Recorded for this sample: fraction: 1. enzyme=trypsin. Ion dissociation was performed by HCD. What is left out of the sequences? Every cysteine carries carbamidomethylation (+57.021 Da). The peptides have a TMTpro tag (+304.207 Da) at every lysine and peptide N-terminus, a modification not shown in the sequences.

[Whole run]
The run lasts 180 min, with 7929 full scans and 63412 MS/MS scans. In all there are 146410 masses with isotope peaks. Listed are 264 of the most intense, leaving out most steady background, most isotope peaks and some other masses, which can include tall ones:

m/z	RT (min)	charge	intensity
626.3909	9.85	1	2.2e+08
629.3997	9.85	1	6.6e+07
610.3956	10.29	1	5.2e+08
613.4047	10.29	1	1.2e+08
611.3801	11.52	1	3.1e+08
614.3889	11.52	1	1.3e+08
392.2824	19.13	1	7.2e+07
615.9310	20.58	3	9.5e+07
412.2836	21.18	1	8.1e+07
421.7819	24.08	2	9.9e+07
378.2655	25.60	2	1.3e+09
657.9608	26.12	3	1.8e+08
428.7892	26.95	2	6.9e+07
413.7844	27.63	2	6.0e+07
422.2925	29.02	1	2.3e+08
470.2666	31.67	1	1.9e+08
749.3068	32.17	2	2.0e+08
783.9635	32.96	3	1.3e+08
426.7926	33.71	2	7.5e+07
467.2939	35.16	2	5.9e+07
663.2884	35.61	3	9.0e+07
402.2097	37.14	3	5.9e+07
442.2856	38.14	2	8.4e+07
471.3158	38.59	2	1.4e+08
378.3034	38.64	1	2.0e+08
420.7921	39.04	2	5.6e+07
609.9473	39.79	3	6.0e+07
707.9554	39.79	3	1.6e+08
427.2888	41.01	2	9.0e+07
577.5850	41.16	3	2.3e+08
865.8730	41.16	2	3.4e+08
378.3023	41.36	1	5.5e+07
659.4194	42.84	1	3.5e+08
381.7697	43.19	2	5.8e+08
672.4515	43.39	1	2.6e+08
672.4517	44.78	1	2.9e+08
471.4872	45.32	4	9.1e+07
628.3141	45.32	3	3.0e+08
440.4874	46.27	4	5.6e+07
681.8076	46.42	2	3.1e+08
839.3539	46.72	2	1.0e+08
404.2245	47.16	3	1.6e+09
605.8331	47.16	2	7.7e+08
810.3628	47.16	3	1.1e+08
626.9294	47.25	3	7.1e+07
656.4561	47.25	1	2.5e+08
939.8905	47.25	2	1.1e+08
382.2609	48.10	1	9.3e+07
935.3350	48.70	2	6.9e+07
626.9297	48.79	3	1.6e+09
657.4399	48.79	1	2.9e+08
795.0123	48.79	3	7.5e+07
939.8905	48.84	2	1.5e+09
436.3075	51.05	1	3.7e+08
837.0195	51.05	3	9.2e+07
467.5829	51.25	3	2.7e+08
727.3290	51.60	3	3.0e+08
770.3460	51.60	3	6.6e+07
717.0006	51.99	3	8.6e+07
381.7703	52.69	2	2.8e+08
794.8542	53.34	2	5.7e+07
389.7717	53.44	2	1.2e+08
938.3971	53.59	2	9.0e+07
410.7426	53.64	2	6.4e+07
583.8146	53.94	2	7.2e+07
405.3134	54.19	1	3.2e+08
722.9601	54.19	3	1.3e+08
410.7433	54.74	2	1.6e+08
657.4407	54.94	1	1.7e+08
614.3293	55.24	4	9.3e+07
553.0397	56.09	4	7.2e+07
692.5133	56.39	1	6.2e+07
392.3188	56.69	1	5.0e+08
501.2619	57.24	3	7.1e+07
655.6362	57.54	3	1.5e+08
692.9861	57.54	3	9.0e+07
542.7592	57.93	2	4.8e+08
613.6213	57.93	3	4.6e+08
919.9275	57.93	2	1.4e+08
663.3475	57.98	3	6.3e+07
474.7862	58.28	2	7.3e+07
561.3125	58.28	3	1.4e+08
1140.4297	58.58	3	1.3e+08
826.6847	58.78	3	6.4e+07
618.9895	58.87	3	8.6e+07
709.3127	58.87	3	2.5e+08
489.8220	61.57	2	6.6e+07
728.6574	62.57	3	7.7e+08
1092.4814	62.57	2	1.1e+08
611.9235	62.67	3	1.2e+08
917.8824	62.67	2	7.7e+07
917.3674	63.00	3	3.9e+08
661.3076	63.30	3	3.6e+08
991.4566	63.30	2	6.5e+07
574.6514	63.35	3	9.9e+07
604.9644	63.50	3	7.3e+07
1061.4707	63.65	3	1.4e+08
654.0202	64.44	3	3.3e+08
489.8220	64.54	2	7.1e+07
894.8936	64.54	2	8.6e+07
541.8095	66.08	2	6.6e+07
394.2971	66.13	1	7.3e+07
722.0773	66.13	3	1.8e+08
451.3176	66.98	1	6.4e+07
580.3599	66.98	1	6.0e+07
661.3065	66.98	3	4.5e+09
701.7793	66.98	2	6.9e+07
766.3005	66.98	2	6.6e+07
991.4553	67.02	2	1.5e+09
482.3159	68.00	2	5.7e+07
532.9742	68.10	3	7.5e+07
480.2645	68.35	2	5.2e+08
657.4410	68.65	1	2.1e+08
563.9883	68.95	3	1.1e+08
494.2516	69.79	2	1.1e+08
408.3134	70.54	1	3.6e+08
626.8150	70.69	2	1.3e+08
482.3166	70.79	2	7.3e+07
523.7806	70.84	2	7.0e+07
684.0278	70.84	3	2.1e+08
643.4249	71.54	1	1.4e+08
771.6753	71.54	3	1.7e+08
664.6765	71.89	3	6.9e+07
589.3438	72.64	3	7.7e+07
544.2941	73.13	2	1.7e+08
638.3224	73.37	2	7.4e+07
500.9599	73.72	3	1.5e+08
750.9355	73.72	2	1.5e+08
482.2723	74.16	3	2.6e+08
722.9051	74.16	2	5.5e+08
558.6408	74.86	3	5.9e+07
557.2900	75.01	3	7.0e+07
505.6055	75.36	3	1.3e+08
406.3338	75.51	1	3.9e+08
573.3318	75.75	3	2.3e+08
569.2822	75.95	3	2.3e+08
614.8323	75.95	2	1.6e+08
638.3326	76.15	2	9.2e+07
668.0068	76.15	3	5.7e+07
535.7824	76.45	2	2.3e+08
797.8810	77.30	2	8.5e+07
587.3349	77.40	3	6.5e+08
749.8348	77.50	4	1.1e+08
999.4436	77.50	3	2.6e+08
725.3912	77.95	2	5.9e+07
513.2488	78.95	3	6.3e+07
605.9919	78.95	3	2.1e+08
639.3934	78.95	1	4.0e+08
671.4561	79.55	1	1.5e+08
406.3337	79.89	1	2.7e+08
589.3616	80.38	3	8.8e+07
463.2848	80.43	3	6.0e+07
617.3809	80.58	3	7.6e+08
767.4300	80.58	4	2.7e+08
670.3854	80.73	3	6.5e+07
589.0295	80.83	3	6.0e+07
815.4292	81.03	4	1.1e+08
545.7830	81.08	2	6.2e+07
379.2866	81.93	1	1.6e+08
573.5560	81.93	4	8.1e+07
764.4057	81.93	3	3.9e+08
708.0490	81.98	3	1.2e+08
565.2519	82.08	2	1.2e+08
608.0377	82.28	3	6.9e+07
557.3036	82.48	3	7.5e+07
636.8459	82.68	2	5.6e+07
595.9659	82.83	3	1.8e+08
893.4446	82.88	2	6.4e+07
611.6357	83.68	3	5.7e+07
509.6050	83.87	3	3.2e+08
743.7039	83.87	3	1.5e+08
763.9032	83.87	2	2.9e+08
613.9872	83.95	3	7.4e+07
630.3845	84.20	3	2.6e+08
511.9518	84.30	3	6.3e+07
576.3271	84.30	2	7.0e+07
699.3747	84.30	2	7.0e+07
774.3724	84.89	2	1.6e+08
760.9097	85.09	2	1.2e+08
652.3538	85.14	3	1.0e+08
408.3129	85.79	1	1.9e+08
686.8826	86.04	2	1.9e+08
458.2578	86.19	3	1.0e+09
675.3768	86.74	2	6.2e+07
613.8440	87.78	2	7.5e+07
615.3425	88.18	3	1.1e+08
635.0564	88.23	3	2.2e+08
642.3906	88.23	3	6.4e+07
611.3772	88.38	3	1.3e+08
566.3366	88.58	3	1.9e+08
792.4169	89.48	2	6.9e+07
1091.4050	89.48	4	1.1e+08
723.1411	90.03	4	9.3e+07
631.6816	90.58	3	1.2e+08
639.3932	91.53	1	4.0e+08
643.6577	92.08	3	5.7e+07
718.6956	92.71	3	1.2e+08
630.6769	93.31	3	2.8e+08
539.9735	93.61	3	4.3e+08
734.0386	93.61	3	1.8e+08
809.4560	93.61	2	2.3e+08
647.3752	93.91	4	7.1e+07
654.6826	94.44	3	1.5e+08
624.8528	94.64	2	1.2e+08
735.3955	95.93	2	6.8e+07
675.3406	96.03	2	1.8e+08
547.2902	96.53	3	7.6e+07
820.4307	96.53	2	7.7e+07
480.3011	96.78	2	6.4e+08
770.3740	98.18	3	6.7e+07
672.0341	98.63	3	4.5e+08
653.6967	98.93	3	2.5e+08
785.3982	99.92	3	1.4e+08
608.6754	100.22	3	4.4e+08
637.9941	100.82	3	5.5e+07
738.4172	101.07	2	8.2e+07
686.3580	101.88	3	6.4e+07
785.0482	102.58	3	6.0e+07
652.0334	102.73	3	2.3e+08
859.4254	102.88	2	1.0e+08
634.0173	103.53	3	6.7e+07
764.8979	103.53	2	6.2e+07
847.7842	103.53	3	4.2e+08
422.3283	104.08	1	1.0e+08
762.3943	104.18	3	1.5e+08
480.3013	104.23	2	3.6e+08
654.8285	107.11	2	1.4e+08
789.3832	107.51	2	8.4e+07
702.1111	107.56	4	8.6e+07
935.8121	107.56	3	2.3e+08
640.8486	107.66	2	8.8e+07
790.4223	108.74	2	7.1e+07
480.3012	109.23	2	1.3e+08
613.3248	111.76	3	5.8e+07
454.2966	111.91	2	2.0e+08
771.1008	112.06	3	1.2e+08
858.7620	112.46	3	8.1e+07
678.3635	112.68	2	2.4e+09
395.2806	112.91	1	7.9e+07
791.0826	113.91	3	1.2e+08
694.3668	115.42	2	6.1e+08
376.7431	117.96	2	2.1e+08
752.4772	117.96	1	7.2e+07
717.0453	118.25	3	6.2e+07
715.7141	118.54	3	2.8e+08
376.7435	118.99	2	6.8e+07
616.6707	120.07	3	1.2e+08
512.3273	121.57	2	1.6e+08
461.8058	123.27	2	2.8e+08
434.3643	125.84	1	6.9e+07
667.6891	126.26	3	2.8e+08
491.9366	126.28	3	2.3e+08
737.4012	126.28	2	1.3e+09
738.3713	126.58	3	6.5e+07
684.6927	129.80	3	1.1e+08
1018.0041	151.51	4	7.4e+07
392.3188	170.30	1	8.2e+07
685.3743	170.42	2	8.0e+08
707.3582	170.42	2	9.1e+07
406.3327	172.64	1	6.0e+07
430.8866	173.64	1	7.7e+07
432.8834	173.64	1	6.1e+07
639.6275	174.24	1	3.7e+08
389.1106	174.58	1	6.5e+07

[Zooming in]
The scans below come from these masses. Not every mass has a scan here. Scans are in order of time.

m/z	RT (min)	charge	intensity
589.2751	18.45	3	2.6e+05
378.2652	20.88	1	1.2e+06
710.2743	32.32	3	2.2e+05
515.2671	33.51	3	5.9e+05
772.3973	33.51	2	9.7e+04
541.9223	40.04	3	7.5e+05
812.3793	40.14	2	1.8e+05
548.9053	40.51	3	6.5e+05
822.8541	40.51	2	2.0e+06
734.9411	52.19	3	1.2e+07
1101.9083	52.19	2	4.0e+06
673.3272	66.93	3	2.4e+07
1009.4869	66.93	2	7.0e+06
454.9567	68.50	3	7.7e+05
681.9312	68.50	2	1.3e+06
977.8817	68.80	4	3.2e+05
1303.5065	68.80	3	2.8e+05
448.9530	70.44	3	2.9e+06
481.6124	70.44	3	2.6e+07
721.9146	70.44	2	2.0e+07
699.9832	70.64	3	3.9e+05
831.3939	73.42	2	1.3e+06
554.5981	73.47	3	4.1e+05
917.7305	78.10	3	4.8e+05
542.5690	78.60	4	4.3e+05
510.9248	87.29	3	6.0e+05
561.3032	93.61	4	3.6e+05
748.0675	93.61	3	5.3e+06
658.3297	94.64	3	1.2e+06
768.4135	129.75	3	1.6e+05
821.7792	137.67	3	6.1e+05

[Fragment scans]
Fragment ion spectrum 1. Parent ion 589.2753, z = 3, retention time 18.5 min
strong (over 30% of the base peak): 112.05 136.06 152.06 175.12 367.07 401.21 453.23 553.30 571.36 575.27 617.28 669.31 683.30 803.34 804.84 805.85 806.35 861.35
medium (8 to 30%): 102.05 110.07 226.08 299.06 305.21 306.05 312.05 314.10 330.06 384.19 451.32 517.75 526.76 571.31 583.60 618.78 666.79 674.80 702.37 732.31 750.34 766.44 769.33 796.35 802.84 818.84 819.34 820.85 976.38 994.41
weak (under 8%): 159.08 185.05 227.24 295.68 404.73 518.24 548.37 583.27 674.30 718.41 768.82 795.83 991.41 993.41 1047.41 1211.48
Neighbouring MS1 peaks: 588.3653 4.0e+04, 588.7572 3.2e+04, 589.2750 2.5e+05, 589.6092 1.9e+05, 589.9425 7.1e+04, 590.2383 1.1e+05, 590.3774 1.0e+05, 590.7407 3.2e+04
Fragment ions:
y1 +R: 175.12
y3 +PE: 401.21
y5 +SE: 617.28
y6 +D: 732.31
y7 +E: 861.35
y8 +D: 976.38
y9 +A: 1047.41
y11^2 +RE: 666.79
b2^2 +ER: 295.68
b5^2 +EAD: 453.23
b6^2 +E: 517.75
b7^2 +D: 575.27
b8^2 +S: 618.78
b9^2 +E: 683.30
b11^2 +PE: 796.35
y3-NH3: 384.19
b3-NH3: 702.37
b9-H2O^2: 674.30
prec-H2O^3: 583.27
imm E: 102.05
tag ion: 305.21
prec-H2O^3+i: 583.60
b9-H2O^2+i: 674.80
Best match: EREADEDSEPER
How sure: 99%

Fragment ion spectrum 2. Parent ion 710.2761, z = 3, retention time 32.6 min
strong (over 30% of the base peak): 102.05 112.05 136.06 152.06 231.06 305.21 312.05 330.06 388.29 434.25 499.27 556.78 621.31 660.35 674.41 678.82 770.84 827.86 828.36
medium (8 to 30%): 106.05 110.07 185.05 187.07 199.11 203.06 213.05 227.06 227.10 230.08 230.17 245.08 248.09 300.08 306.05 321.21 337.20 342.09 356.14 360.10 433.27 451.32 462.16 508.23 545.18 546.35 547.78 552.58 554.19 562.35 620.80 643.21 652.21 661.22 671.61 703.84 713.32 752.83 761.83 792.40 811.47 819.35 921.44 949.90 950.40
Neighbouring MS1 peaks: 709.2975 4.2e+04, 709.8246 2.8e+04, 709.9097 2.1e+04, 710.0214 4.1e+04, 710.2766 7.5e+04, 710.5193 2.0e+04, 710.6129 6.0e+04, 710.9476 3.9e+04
Fragment ions:
y2 +DN: 248.09
b1 +Q: 433.27
b2 +L: 546.35
b3 +Q: 674.41
b4 +H: 811.47
b6^2 +GE: 499.27
b7^2 +D: 556.78
b8^2 +E: 621.31
b9^2 +D: 678.82
y2-H2O: 230.08
y2-NH3: 231.06
y3-NH3: 360.10
b7-H2O^2: 547.78
b10-H3PO4^2: 713.32
b11-H3PO4^2: 770.84
b12-H3PO4^2: 827.86
b14-H3PO4^2: 949.90
imm E: 102.05
imm H: 110.07
tag ion: 305.21
b12-H3PO4^2+i: 828.36
b14-H3PO4^2+i: 950.40
Best match: QLQHGEDEDS(+79.97)DNEDN
How sure: 99%

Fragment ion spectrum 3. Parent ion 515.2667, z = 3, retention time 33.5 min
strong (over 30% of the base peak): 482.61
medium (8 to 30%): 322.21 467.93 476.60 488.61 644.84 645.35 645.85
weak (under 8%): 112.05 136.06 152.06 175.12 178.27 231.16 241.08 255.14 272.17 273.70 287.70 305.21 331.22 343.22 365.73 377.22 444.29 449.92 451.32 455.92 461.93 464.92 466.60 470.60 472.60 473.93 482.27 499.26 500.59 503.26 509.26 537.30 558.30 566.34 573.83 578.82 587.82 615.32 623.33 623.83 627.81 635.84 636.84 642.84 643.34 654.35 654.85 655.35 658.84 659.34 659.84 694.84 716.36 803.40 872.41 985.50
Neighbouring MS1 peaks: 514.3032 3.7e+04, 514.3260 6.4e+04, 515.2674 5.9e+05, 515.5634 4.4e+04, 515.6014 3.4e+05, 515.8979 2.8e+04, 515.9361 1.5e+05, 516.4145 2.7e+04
Fragment ions:
y1 +R: 175.12
y2 +P: 272.17
y5 +GQT: 558.30
y6 +G: 615.32
y7 +T: 716.36
y8 +S: 803.40
b1^2 +R: 231.16
b2^2 +L: 287.70
y2-NH3: 255.14
y9-H3PO4: 872.41
y10-H3PO4: 985.50
b3-H3PO4^2: 322.21
b4-H3PO4^2: 365.73
b8-H3PO4^2: 537.30
b9-H3PO4^2: 587.82
b9-H2O^2: 627.81
prec-H3PO4^3: 482.61
prec-H2O^3: 509.26
tag ion: 305.21
Best match: RLS(+79.97)STGGQTPR
How sure: 95%

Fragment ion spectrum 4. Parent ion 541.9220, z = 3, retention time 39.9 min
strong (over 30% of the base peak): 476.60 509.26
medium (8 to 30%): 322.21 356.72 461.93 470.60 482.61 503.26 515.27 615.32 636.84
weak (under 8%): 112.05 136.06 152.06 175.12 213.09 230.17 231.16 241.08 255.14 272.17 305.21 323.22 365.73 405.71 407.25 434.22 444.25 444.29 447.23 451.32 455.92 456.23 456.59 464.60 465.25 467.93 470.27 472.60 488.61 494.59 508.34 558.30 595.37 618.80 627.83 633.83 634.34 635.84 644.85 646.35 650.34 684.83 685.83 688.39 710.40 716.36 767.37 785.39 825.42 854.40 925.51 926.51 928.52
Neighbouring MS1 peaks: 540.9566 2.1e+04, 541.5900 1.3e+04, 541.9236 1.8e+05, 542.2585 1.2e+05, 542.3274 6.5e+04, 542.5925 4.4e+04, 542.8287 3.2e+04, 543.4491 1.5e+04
Compared with scan 3, this peptide measures about 79.97 Da heavier. Recurring here: that scan's b1^2, y1, y2, y5, y6 and y7.
Fragment ions:
y1 +R: 175.12
y2 +P: 272.17
y5 +GQT: 558.30
y6 +G: 615.32
y7 +T: 716.36
b1^2 +R: 231.16
y2-NH3: 255.14
y8-H3PO4: 785.39
b3-H3PO4^2: 322.21
b4-H3PO4^2: 405.71
b5-H3PO4^2: 456.23
prec-H3PO4^3: 509.26
tag ion: 305.21
Best match: RLS(+79.97)S(+79.97)TGGQTPR
How sure: 95%

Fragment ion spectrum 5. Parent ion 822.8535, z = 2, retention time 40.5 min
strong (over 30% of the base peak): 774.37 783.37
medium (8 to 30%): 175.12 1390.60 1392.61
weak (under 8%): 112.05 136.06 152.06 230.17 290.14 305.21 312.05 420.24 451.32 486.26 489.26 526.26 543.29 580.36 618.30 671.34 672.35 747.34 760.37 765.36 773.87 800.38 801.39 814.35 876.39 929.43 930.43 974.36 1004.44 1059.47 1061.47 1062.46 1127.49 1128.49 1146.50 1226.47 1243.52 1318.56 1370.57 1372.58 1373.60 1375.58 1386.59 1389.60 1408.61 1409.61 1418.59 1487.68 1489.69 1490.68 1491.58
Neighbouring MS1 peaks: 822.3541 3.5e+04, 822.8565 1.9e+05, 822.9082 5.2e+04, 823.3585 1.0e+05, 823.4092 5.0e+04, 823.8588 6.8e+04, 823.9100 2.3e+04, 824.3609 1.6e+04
Fragment ions:
y1 +R: 175.12
y2 +D: 290.14
y4 +PV: 486.26
y5 +G: 543.29
y7 +GA: 671.34
y8 +E: 800.38
y9 +E: 929.43
b1 +D: 420.24
b5: 974.36
y5-NH3: 526.26
y11-H3PO4: 1127.49
b2-H3PO4: 489.26
b3-H3PO4: 618.30
b4-H3PO4: 747.34
b5-H3PO4: 876.39
b7-H3PO4: 1004.44
b8-H3PO4: 1061.47
prec-H3PO4^2: 773.87
tag ion: 305.21
y9+i: 930.43
b8-H3PO4+i: 1062.46
Best match: DS(+79.97)EEEGAGPVDR
How sure: 95%

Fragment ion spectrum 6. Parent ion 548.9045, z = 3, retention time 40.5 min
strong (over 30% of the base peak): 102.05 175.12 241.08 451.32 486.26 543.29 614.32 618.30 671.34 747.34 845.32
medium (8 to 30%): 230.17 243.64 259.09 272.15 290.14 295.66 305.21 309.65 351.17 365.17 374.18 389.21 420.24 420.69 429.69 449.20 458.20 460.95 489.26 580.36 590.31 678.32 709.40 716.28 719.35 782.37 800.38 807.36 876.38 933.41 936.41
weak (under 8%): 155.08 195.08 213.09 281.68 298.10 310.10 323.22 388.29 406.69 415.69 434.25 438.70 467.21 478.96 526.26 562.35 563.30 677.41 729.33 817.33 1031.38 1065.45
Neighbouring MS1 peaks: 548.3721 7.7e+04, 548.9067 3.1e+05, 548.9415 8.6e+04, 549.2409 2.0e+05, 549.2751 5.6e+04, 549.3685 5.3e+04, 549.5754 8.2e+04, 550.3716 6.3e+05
The same neutral mass as scan 5, in a different charge state and at about the same time. Recurring here: scan 5's b1, y1, y2, y4, y5, y7 and y8.
Fragment ions:
y1 +R: 175.12
y2 +D: 290.14
y3 +V: 389.21
y4 +P: 486.26
y4^2: 243.64
y5 +G: 543.29
y5^2: 272.15
y6 +A: 614.32
y7 +G: 671.34
y8 +E: 800.38
b1 +D: 420.24
b3 +S(+79.97)E: 716.28
b4 +E: 845.32
b6 +EG: 1031.38
y5-NH3: 526.26
y8-H2O: 782.37
b2-H3PO4: 489.26
b3-H3PO4: 618.30
b4-H3PO4: 747.34
b5-H3PO4: 876.38
b6-H3PO4: 933.41
a4: 817.33
internal GP: 155.08
internal EE-H2O: 241.08
internal EE: 259.09
imm E: 102.05
tag ion: 305.21
Best match: DS(+79.97)EEEGAGPVDR
How sure: 99%

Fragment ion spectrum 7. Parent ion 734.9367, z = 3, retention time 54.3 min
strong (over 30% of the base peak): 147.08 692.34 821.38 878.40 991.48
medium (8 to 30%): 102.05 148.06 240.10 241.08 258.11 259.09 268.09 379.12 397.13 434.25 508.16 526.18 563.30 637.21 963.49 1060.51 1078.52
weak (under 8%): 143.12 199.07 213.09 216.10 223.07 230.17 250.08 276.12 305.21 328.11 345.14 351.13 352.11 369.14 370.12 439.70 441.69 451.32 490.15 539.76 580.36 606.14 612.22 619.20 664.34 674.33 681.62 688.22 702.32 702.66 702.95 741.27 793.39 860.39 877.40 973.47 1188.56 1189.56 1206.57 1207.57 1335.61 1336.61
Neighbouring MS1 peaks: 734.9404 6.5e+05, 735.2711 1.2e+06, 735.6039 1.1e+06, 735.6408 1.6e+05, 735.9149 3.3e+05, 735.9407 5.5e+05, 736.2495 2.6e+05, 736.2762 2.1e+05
Fragment ions:
y1 +Q: 147.08
y2 +E: 276.12
b1 +E: 434.25
b2 +E: 563.30
b3 +E: 692.34
b4 +E: 821.38
b5 +G: 878.40
b6 +I: 991.48
b7 +S: 1078.52
b8 +Q: 1206.57
b9 +E: 1335.61
y2-H2O: 258.11
y2-NH3: 259.09
b3-H2O: 674.33
b5-H2O: 860.39
b6-H2O: 973.47
b7-H2O: 1060.51
b8-H2O: 1188.56
a3: 664.34
a4: 793.39
a6: 963.49
internal SQ: 216.10
internal SQE: 345.14
imm E: 102.05
tag ion: 305.21
b8-H2O+i: 1189.56
b9+i: 1336.61
Best match: EEEEGISQES(+79.97)S(+79.97)EEEQ
How sure: 90%

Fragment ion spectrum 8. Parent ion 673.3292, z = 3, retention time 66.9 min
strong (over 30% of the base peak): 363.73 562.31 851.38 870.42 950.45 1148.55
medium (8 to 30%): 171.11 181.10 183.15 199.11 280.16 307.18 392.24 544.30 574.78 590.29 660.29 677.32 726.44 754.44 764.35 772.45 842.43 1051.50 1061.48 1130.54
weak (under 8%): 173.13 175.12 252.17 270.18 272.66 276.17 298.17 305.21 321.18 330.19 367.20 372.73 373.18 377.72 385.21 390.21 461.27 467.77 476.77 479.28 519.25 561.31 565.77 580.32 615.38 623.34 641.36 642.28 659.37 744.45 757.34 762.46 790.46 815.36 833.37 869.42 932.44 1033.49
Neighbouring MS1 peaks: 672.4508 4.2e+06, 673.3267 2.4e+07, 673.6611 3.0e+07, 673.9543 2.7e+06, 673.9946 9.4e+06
Fragment ions:
y1 +R: 175.12
y2 +T: 276.17
y3 +N: 390.21
y4 +E: 519.25
y5 +A: 590.29
y6 +S: 677.32
y7 +S: 764.35
y8 +S: 851.38
y9 +V: 950.45
y10 +T: 1051.50
y11 +P: 1148.55
y11^2: 574.78
b1 +S: 392.24
b2 +S: 479.28
b3 +T(+79.97): 660.29
b4 +P: 757.34
b5 +L: 870.42
y3-NH3: 373.18
y8-H2O: 833.37
y9-H2O: 932.44
y10-H2O: 1033.49
y11-H2O: 1130.54
y11-H2O^2: 565.77
b2-H2O: 461.27
b3-H3PO4: 562.31
b3-H2O: 642.28
b4-H3PO4: 659.37
b5-H3PO4: 772.45
a5: 842.43
internal PT-CO: 171.11
internal PT-H2O: 181.10
internal PT: 199.11
internal PTV-H2O: 280.16
internal PTV: 298.17
internal PTVS: 385.21
tag ion: 305.21
Best match: SST(+79.97)PLPTVSSSAENTR
How sure: 90%
Other candidates: SS(+79.97)TPLPTVSSSAENTR (5%)
Localization is not certain.

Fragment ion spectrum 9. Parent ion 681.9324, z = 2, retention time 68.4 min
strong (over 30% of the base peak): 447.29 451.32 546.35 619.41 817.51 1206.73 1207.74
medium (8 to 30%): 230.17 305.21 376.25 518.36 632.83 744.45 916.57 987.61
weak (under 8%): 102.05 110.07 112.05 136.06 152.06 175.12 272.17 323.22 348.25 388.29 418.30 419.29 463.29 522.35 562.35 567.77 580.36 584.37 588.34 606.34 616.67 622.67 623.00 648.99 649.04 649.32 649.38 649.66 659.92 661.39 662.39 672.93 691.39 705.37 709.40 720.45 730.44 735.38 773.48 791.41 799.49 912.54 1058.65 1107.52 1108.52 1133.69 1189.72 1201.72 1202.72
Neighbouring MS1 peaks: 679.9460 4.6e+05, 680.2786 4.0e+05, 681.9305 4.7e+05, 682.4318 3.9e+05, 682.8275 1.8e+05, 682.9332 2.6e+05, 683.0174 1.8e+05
Fragment ions:
y1 +K: 451.32
y2 +A: 522.35
y3 +P: 619.41
y4 +T: 720.45
y5 +P: 817.51
y6 +V: 916.57
y7 +A: 987.61
b1 +A: 376.25
b2 +A: 447.29
b3 +V: 546.35
b5 +PT: 744.45
b7 +PA: 912.54
y5-H2O: 799.49
a1: 348.25
a2: 419.29
a3: 518.36
prec-H2O^2: 672.93
tag ion: 305.21
Best match: AAVPTPAK
How sure: 99%

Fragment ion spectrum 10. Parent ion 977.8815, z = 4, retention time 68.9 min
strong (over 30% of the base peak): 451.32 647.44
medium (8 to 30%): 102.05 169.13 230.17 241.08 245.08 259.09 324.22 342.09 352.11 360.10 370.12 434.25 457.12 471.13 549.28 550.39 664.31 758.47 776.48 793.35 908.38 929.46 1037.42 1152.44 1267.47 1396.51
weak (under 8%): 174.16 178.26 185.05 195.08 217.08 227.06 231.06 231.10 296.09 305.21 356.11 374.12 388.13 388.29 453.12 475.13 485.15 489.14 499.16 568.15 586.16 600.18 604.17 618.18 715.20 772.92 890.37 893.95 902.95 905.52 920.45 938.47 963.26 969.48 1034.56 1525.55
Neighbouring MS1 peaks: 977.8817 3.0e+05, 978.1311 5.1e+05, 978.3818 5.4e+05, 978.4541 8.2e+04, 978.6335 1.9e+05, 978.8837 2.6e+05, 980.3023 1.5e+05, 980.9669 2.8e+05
Fragment ions:
y1 +K: 451.32
y2 +V: 550.39
y3 +P: 647.44
y3^2: 324.22
y4 +E: 776.48
y5 +E: 905.52
y6 +E: 1034.56
b1 +E: 434.25
b2 +D: 549.28
b3 +D: 664.31
b4 +E: 793.35
b5 +D: 908.38
b6 +E: 1037.42
b7 +D: 1152.44
b8 +D: 1267.47
b9 +E: 1396.51
b10 +E: 1525.55
y4-H2O: 758.47
b5-H2O: 890.37
internal DE-CO: 217.08
internal DE-H2O: 227.06
internal DD: 231.06
internal EE-CO: 231.10
internal EE-H2O: 241.08
internal DE: 245.08
internal EE: 259.09
internal DDE-H2O: 342.09
internal EDE-H2O: 356.11
internal DDE: 360.10
internal EEE-H2O: 370.12
internal EDE: 374.12
internal EEE: 388.13
internal DDED: 475.13
internal DEDE: 489.14
imm E: 102.05
tag ion: 305.21
Best match: EDDEDEDDEEEDDEDDDEEEEEEEPVK
How sure: 99%

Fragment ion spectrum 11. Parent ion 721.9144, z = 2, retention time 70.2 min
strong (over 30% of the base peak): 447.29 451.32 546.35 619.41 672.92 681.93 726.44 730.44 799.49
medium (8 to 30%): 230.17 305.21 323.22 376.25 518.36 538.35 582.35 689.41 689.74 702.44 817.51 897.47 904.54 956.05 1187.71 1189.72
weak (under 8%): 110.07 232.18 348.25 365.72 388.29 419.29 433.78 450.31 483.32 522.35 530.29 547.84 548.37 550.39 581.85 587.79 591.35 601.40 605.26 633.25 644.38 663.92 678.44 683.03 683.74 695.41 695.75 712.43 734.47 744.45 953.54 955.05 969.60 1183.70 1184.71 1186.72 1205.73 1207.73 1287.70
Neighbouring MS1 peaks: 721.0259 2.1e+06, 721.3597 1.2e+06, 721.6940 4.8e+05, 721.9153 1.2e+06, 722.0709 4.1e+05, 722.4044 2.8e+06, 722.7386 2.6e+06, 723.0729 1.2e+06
Relative to scan 9, the neutral mass is about 79.96 Da heavier. The peaks in common include that scan's b1, b2, b3, y1, y2 and y3. Moved by the same mass: scan 9's y5 to 897.47.
Fragment ions:
y1 +K: 451.32
y2 +A: 522.35
y3 +P: 619.41
y5 +PT(+79.97): 897.47
b1 +A: 376.25
b2 +A: 447.29
b3 +V: 546.35
y3-H2O: 601.40
y4-H3PO4: 702.44
y5-H3PO4: 799.49
y7-H3PO4: 969.60
b5-H3PO4: 726.44
a1: 348.25
a2: 419.29
a3: 518.36
prec-H3PO4^2: 672.92
tag ion: 305.21
Best match: AAVPT(+79.97)PAK
How sure: 99%

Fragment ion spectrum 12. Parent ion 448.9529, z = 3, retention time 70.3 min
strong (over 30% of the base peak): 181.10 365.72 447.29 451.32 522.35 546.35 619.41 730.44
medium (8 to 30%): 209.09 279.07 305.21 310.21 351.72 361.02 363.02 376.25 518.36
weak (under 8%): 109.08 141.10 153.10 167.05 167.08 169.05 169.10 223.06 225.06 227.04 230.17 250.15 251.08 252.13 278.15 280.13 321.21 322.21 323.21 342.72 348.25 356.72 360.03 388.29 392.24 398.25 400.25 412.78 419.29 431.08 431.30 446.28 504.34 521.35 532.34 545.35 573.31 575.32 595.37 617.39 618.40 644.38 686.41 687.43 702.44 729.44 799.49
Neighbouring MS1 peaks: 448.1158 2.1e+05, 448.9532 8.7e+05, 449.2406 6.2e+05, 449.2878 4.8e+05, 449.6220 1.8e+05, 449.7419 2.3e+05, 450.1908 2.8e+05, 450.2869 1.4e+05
Relative to scan 9, the neutral mass is about 18.01 Da lighter. The peaks in common include that scan's b1, b2, b3, y1, y2 and y3. Shifted by that mass: that scan's y4 to 702.44, y5 to 799.49.
Fragment ions:
y1 +K: 451.32
y2 +A: 522.35
y3 +P: 619.41
y3^2: 310.21
y4 +T(-18.01): 702.44
y4^2: 351.72
y5 +P: 799.49
y5^2: 400.25
b1 +A: 376.25
b2 +A: 447.29
b3 +V: 546.35
y2-H2O: 504.34
y4-H2O^2: 342.72
a1: 348.25
a2: 419.29
a3: 518.36
internal PA-CO: 141.10
internal PT(-18.01)-CO: 153.10
internal PA: 169.10
internal PT(-18.01): 181.10
internal T(-18.01)PA: 252.13
internal PT(-18.01)P: 278.15
tag ion: 305.21
Best match: AAVPT(-18.01)PAK
How sure: 90%

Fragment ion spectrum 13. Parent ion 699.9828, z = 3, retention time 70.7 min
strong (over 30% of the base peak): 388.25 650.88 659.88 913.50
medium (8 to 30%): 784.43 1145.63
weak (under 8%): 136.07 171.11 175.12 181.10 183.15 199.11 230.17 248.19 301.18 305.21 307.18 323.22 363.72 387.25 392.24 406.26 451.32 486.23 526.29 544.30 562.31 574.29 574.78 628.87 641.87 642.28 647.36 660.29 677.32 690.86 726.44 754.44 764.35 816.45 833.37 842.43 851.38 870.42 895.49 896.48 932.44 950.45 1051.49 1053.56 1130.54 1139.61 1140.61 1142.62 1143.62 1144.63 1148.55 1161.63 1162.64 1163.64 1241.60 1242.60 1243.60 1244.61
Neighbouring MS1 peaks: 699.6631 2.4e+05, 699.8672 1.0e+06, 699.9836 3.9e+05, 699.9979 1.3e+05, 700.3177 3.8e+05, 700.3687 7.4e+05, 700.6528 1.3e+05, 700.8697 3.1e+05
Fragment ions: nothing assigned
Best match: no peptide assigned

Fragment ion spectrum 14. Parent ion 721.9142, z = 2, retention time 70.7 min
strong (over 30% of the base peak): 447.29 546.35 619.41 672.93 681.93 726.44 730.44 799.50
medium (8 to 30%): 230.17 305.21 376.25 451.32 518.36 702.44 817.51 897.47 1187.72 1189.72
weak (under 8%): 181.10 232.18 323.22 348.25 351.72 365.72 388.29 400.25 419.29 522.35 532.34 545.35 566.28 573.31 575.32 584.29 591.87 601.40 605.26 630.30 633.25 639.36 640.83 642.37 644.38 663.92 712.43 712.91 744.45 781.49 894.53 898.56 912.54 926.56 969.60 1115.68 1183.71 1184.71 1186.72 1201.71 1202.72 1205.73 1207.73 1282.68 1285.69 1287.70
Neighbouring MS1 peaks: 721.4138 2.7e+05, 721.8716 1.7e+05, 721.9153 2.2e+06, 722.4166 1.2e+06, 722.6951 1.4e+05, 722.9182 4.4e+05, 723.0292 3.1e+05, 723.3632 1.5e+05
Same precursor as scan 11. Shared peaks include scan 11's b1, b2, b3, y1, y2, y3 and y5.
Fragment ions:
y1 +K: 451.32
y2 +A: 522.35
y3 +P: 619.41
y5 +PT(+79.97): 897.47
b1 +A: 376.25
b2 +A: 447.29
b3 +V: 546.35
y3-H2O: 601.40
y4-H3PO4: 702.44
y4-H3PO4^2: 351.72
y5-H3PO4: 799.50
y5-H3PO4^2: 400.25
y6-H3PO4: 898.56
y7-H3PO4: 969.60
b5-H3PO4: 726.44
b7-H3PO4: 894.53
a1: 348.25
a2: 419.29
a3: 518.36
prec-H3PO4^2: 672.93
prec-H2O^2: 712.91
tag ion: 305.21
Best match: AAVPT(+79.97)PAK
How sure: 99%

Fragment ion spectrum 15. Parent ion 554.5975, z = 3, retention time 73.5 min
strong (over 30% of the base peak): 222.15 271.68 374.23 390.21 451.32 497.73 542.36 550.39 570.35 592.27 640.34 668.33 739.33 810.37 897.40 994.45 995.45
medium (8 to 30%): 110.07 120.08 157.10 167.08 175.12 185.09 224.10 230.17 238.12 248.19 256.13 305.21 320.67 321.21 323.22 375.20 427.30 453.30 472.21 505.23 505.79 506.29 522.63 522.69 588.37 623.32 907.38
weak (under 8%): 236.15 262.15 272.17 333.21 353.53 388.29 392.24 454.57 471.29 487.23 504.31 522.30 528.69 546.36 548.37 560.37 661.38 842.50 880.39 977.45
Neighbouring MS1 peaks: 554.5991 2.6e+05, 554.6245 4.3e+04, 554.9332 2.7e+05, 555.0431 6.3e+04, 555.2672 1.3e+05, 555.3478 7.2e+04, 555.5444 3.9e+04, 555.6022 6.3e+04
Fragment ions:
y1 +R: 175.12
y2 +S: 262.15
y3 +Q: 390.21
y4 +D: 505.23
y5 +S: 592.27
y6 +F: 739.33
y7 +A: 810.37
y8 +S: 897.40
y9 +P: 994.45
y9^2: 497.73
b1 +S(+79.97): 472.21
b3 +PV: 668.33
y4-H2O: 487.23
b2-H3PO4: 471.29
b3-H3PO4: 570.35
a3: 640.34
internal PS-CO: 157.10
internal PS-H2O: 167.08
internal PS: 185.09
internal PSA-H2O: 238.12
internal PSA: 256.13
imm F: 120.08
tag ion: 305.21
y9+i: 995.45
Best match: S(+79.97)PVPSAFSDQSR
How sure: 99%

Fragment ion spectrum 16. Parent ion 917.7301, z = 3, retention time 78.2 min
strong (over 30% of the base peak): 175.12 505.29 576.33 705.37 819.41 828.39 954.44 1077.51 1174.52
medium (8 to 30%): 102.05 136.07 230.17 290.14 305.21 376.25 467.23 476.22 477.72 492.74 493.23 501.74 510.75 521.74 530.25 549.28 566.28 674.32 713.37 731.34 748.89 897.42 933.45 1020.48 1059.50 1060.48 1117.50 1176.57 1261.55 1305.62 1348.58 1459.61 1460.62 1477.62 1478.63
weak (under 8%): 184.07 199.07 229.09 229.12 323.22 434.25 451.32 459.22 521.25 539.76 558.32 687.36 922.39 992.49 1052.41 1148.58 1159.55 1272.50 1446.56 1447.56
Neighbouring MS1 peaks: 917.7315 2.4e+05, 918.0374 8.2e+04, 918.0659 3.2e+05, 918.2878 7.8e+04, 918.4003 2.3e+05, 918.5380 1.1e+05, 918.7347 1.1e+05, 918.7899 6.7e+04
Fragment ions:
y1 +R: 175.12
y2 +D: 290.14
y3 +W: 476.22
y5 +PT: 674.32
y6 +G: 731.34
y7 +P: 828.39
y9 +GS(+79.97): 1052.41
y11 +GY: 1272.50
y13 +SS: 1446.56
b1 +A: 376.25
b2 +E: 505.29
b3 +A: 576.33
b4 +E: 705.37
b5 +N: 819.41
b6 +N: 933.45
b7 +S: 1020.48
b8 +G: 1077.51
b9 +V: 1176.57
b10 +E: 1305.62
y8-H3PO4: 897.42
y9-H3PO4: 954.44
y9-H3PO4^2: 477.72
y10-H3PO4: 1117.50
y11-H3PO4: 1174.52
y12-H3PO4: 1261.55
y13-H3PO4: 1348.58
y14-H3PO4: 1477.62
b3-H2O: 558.32
b4-H2O: 687.36
b8-H2O: 1059.50
b8-NH3: 1060.48
b9-NH3: 1159.55
a7: 992.49
a9: 1148.58
internal NN: 229.09
internal VE: 229.12
imm E: 102.05
imm Y: 136.07
tag ion: 305.21
y13+i: 1447.56
y14-H3PO4+i: 1478.63
Best match: AEAENNSGVESSGYGS(+79.97)PGPTWDR
How sure: 99%

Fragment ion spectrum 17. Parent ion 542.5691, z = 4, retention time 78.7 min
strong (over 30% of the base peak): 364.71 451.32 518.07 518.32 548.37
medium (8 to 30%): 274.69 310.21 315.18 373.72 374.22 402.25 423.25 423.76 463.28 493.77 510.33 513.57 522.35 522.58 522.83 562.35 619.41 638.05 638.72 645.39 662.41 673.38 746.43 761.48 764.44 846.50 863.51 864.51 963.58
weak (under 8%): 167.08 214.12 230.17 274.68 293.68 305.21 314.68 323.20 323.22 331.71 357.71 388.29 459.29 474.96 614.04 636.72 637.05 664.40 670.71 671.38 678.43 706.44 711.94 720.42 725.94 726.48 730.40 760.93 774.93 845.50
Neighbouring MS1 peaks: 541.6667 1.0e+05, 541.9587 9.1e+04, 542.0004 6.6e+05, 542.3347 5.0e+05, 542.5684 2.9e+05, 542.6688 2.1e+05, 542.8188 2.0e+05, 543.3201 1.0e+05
Fragment ions:
y1 +K: 451.32
y2 +A: 522.35
y3 +P: 619.41
y3^2: 310.21
y10^2: 678.43
b2^2 +SR: 274.68
b11^2: 774.93
y12-H3PO4^2: 761.48
b4-H3PO4^2: 357.71
b10-H2O^2: 730.40
b11-H3PO4^2: 725.94
prec-H3PO4^4: 518.07
tag ion: 305.21
prec-H3PO4^4+i: 518.32
Best match: SRPS(+79.97)LLRPVSAPAK
How sure: 45%
Other candidates: S(+79.97)RPSLLRPVSAPAK (15%); something else (40%)
Localization is not certain.

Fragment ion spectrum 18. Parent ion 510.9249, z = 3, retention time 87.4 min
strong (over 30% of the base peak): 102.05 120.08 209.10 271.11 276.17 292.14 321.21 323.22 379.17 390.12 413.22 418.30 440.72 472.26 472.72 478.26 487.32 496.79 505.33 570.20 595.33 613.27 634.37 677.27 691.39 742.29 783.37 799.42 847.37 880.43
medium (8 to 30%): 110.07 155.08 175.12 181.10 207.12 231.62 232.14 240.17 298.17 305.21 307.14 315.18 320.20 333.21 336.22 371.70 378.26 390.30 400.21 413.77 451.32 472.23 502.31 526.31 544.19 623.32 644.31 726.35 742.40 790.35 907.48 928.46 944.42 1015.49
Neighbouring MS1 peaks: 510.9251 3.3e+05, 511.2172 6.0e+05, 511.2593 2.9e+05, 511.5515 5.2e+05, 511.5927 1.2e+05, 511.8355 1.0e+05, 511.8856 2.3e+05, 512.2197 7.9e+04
Fragment ions:
y1 +R: 175.12
y2 +T: 276.17
y3 +H: 413.22
y3^2: 207.12
y4 +I: 526.31
b1 +L: 418.30
b2 +S: 505.33
b3 +E: 634.37
b4 +G: 691.39
y5-H3PO4: 595.33
y5-H3PO4^2: 298.17
y6-H3PO4: 742.40
y6-H3PO4^2: 371.70
y7-H3PO4: 799.42
y7-H3PO4^2: 400.21
y8-H3PO4: 928.46
y9-H3PO4: 1015.49
b2-H2O: 487.32
b6-H3PO4: 907.48
a1: 390.30
prec-H3PO4^3: 478.26
imm E: 102.05
imm H: 110.07
imm F: 120.08
tag ion: 305.21
Best match: LSEGFS(+79.97)IHTR
How sure: 99%

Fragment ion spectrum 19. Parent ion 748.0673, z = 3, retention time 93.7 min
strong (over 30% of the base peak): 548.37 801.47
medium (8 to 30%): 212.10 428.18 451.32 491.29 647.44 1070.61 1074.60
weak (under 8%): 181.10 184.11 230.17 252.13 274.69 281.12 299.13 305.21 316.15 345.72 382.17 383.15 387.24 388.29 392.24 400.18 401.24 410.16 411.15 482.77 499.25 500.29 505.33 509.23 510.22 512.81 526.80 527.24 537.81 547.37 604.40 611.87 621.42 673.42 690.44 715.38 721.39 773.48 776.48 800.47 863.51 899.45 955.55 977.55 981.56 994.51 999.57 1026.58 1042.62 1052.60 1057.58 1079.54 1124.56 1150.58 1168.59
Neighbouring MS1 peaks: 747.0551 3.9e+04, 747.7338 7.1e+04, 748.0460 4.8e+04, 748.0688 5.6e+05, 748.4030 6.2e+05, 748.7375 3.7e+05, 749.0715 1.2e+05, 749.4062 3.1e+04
Fragment ions:
y1 +K: 451.32
y2 +P: 548.37
y2^2: 274.69
y3 +V: 647.44
y4 +E: 776.48
y5 +S: 863.51
y6 +N: 977.55
y7 +P: 1074.60
y7^2: 537.81
b1 +S: 392.24
b2 +L: 505.33
b3 +V: 604.40
b5 +S(+79.97)Q: 899.45
b8 +PTA: 1168.59
y7-NH3: 1057.58
b4-H3PO4: 673.42
b5-H3PO4: 801.47
b7-H3PO4: 999.57
b7-H2O: 1079.54
b8-H3PO4: 1070.61
b8-H2O: 1150.58
internal PN-CO: 184.11
internal PN: 212.10
internal PNS-H2O: 281.12
internal PNS: 299.13
internal SEV: 316.15
internal PNSE: 428.18
internal PNSEV: 527.24
tag ion: 305.21
Best match: SLVS(+79.97)QPTAPNSEVPK
How sure: 98%

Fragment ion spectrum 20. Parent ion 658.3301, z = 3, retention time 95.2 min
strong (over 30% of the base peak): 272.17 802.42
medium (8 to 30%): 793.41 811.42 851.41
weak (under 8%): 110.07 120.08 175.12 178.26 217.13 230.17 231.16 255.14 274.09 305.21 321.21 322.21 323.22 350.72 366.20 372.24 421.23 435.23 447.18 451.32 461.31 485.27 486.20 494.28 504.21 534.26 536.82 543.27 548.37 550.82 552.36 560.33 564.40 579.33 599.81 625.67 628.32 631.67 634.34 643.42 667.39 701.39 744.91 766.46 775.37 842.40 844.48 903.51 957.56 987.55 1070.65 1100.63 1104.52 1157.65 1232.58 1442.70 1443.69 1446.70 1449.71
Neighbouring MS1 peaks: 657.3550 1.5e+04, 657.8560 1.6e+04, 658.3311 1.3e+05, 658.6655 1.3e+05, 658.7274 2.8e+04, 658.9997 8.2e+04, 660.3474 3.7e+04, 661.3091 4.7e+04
Fragment ions:
y1 +R: 175.12
y2 +P: 272.17
y7: 775.37
y10 +SEL: 1104.52
y12 +GA: 1232.58
b1 +R: 461.31
b1^2: 231.16
b5^2: 435.23
b7^2 +SE: 543.27
b8^2 +L: 599.81
b9^2 +G: 628.32
b13^2: 851.41
y2-NH3: 255.14
b3-H3PO4: 643.42
b3-H3PO4^2: 322.21
b4-H3PO4^2: 350.72
b7-H3PO4: 987.55
b7-H3PO4^2: 494.28
b7-H2O^2: 534.26
b8-H3PO4: 1100.63
b8-H3PO4^2: 550.82
b9-H3PO4: 1157.65
b9-H3PO4^2: 579.33
b11-H3PO4^2: 701.39
b12-H3PO4^2: 744.91
b13-H3PO4^2: 802.42
b13-H2O^2: 842.40
prec-H3PO4^3: 625.67
internal PFSD: 447.18
imm F: 120.08
tag ion: 305.21
Best match: RIS(+79.97)GASELGPFSDPR
How sure: 98%

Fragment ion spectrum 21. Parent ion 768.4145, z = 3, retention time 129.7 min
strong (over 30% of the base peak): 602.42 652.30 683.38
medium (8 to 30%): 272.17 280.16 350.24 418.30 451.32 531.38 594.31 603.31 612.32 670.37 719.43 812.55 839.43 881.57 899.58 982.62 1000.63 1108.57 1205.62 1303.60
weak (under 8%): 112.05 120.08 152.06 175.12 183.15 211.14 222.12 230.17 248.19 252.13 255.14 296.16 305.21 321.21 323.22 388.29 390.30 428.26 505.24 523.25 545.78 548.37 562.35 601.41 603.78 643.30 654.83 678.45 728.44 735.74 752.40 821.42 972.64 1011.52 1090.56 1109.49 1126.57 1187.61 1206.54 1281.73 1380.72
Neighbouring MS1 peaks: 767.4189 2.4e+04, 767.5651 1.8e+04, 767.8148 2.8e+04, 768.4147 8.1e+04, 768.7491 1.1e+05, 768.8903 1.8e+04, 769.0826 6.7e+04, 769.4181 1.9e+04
Fragment ions:
y1 +R: 175.12
y2 +P: 272.17
y4 +GV: 428.26
y7 +PSA: 683.38
y11: 1109.49
y12 +P: 1206.54
y12^2: 603.78
y13 +P: 1303.60
y13^2: 652.30
b1 +L: 418.30
b2 +L: 531.38
b3 +A: 602.42
b5 +PL: 812.55
b6 +S: 899.58
b7 +T: 1000.63
y2-NH3: 255.14
y8-H3PO4: 752.40
y9-H3PO4: 839.43
y11-H3PO4: 1011.52
y12-H3PO4: 1108.57
y13-H3PO4: 1205.62
y13-H3PO4^2: 603.31
y13-H2O^2: 643.30
b6-H2O: 881.57
b7-H2O: 982.62
a1: 390.30
a7: 972.64
internal PL-CO: 183.15
internal PL: 211.14
internal TPP: 296.16
tag ion: 305.21
Best match: LLAPLSTPPTASS(+79.97)PSAGVPR
How sure: 90%
Other candidates: LLAPLSTPPTAS(+79.97)SPSAGVPR (10%)
Localization is not certain.

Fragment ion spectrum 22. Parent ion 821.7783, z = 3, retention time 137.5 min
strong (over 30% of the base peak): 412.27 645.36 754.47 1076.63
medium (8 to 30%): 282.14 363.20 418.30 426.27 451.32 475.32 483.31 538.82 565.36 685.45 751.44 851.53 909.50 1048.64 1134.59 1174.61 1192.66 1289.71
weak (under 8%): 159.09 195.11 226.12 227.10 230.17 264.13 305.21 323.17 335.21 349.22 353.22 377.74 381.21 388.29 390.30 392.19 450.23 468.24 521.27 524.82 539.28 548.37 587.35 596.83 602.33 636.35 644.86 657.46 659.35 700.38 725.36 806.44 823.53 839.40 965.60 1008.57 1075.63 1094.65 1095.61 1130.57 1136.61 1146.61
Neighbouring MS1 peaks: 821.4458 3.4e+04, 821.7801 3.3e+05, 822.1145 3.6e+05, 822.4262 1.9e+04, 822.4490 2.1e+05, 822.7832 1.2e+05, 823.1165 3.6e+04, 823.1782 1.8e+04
Fragment ions:
y1 +K: 451.32
y2 +N: 565.36
y3 +W: 751.44
y5 +SA: 909.50
y6 +V: 1008.57
y7 +S: 1095.61
y8 +P: 1192.66
y8^2: 596.83
y9 +P: 1289.71
y9^2: 645.36
y12^2 +PPQ: 806.44
b1 +L: 418.30
b2 +G: 475.32
b4 +PI: 685.45
b8: 1174.61
y9-H2O^2: 636.35
y10-H2O^2: 700.38
b5-H3PO4: 754.47
b6-H3PO4: 851.53
b8-H3PO4: 1076.63
a1: 390.30
a4: 657.46
a8: 1146.61
internal PP: 195.11
internal PQ: 226.12
internal PPS-H2O: 264.13
internal PPS: 282.14
internal PPQ: 323.17
internal PPSV: 381.21
internal PPSVS: 468.24
internal PPSVSA: 539.28
imm W: 159.09
tag ion: 305.21
Best match: LGPIS(+79.97)PPQPPSVSAWNK
How sure: 99%

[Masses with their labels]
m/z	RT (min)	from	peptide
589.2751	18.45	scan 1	EREADEDSEPER
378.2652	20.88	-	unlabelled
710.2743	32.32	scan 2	QLQHGEDEDS(+79.97)DNEDN
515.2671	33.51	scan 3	RLS(+79.97)STGGQTPR
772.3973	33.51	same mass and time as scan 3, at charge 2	RLS(+79.97)STGGQTPR
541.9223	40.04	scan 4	RLS(+79.97)S(+79.97)TGGQTPR
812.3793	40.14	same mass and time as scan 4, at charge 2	RLS(+79.97)S(+79.97)TGGQTPR
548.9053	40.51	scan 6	DS(+79.97)EEEGAGPVDR
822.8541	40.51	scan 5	DS(+79.97)EEEGAGPVDR
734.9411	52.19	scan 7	EEEEGISQES(+79.97)S(+79.97)EEEQ
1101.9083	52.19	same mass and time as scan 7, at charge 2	EEEEGISQES(+79.97)S(+79.97)EEEQ
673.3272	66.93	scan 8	SST(+79.97)PLPTVSSSAENTR (site uncertain)
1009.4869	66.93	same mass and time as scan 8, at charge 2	SST(+79.97)PLPTVSSSAENTR (site uncertain)
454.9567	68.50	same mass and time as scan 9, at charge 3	AAVPTPAK
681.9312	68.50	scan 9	AAVPTPAK
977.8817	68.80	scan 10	EDDEDEDDEEEDDEDDDEEEEEEEPVK
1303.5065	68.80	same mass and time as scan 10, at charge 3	EDDEDEDDEEEDDEDDDEEEEEEEPVK
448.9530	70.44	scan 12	AAVPT(-18.01)PAK
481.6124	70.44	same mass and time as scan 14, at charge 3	AAVPT(+79.97)PAK
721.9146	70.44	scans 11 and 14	AAVPT(+79.97)PAK
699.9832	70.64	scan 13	unlabelled
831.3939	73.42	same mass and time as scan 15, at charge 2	S(+79.97)PVPSAFSDQSR
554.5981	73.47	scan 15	S(+79.97)PVPSAFSDQSR
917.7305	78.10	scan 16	AEAENNSGVESSGYGS(+79.97)PGPTWDR
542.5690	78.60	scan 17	SRPS(+79.97)LLRPVSAPAK (only a guess)
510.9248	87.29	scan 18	LSEGFS(+79.97)IHTR
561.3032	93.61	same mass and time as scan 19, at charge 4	SLVS(+79.97)QPTAPNSEVPK
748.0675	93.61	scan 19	SLVS(+79.97)QPTAPNSEVPK
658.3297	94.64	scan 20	RIS(+79.97)GASELGPFSDPR
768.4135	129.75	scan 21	LLAPLSTPPTASS(+79.97)PSAGVPR (site uncertain)
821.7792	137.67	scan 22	LGPIS(+79.97)PPQPPSVSAWNK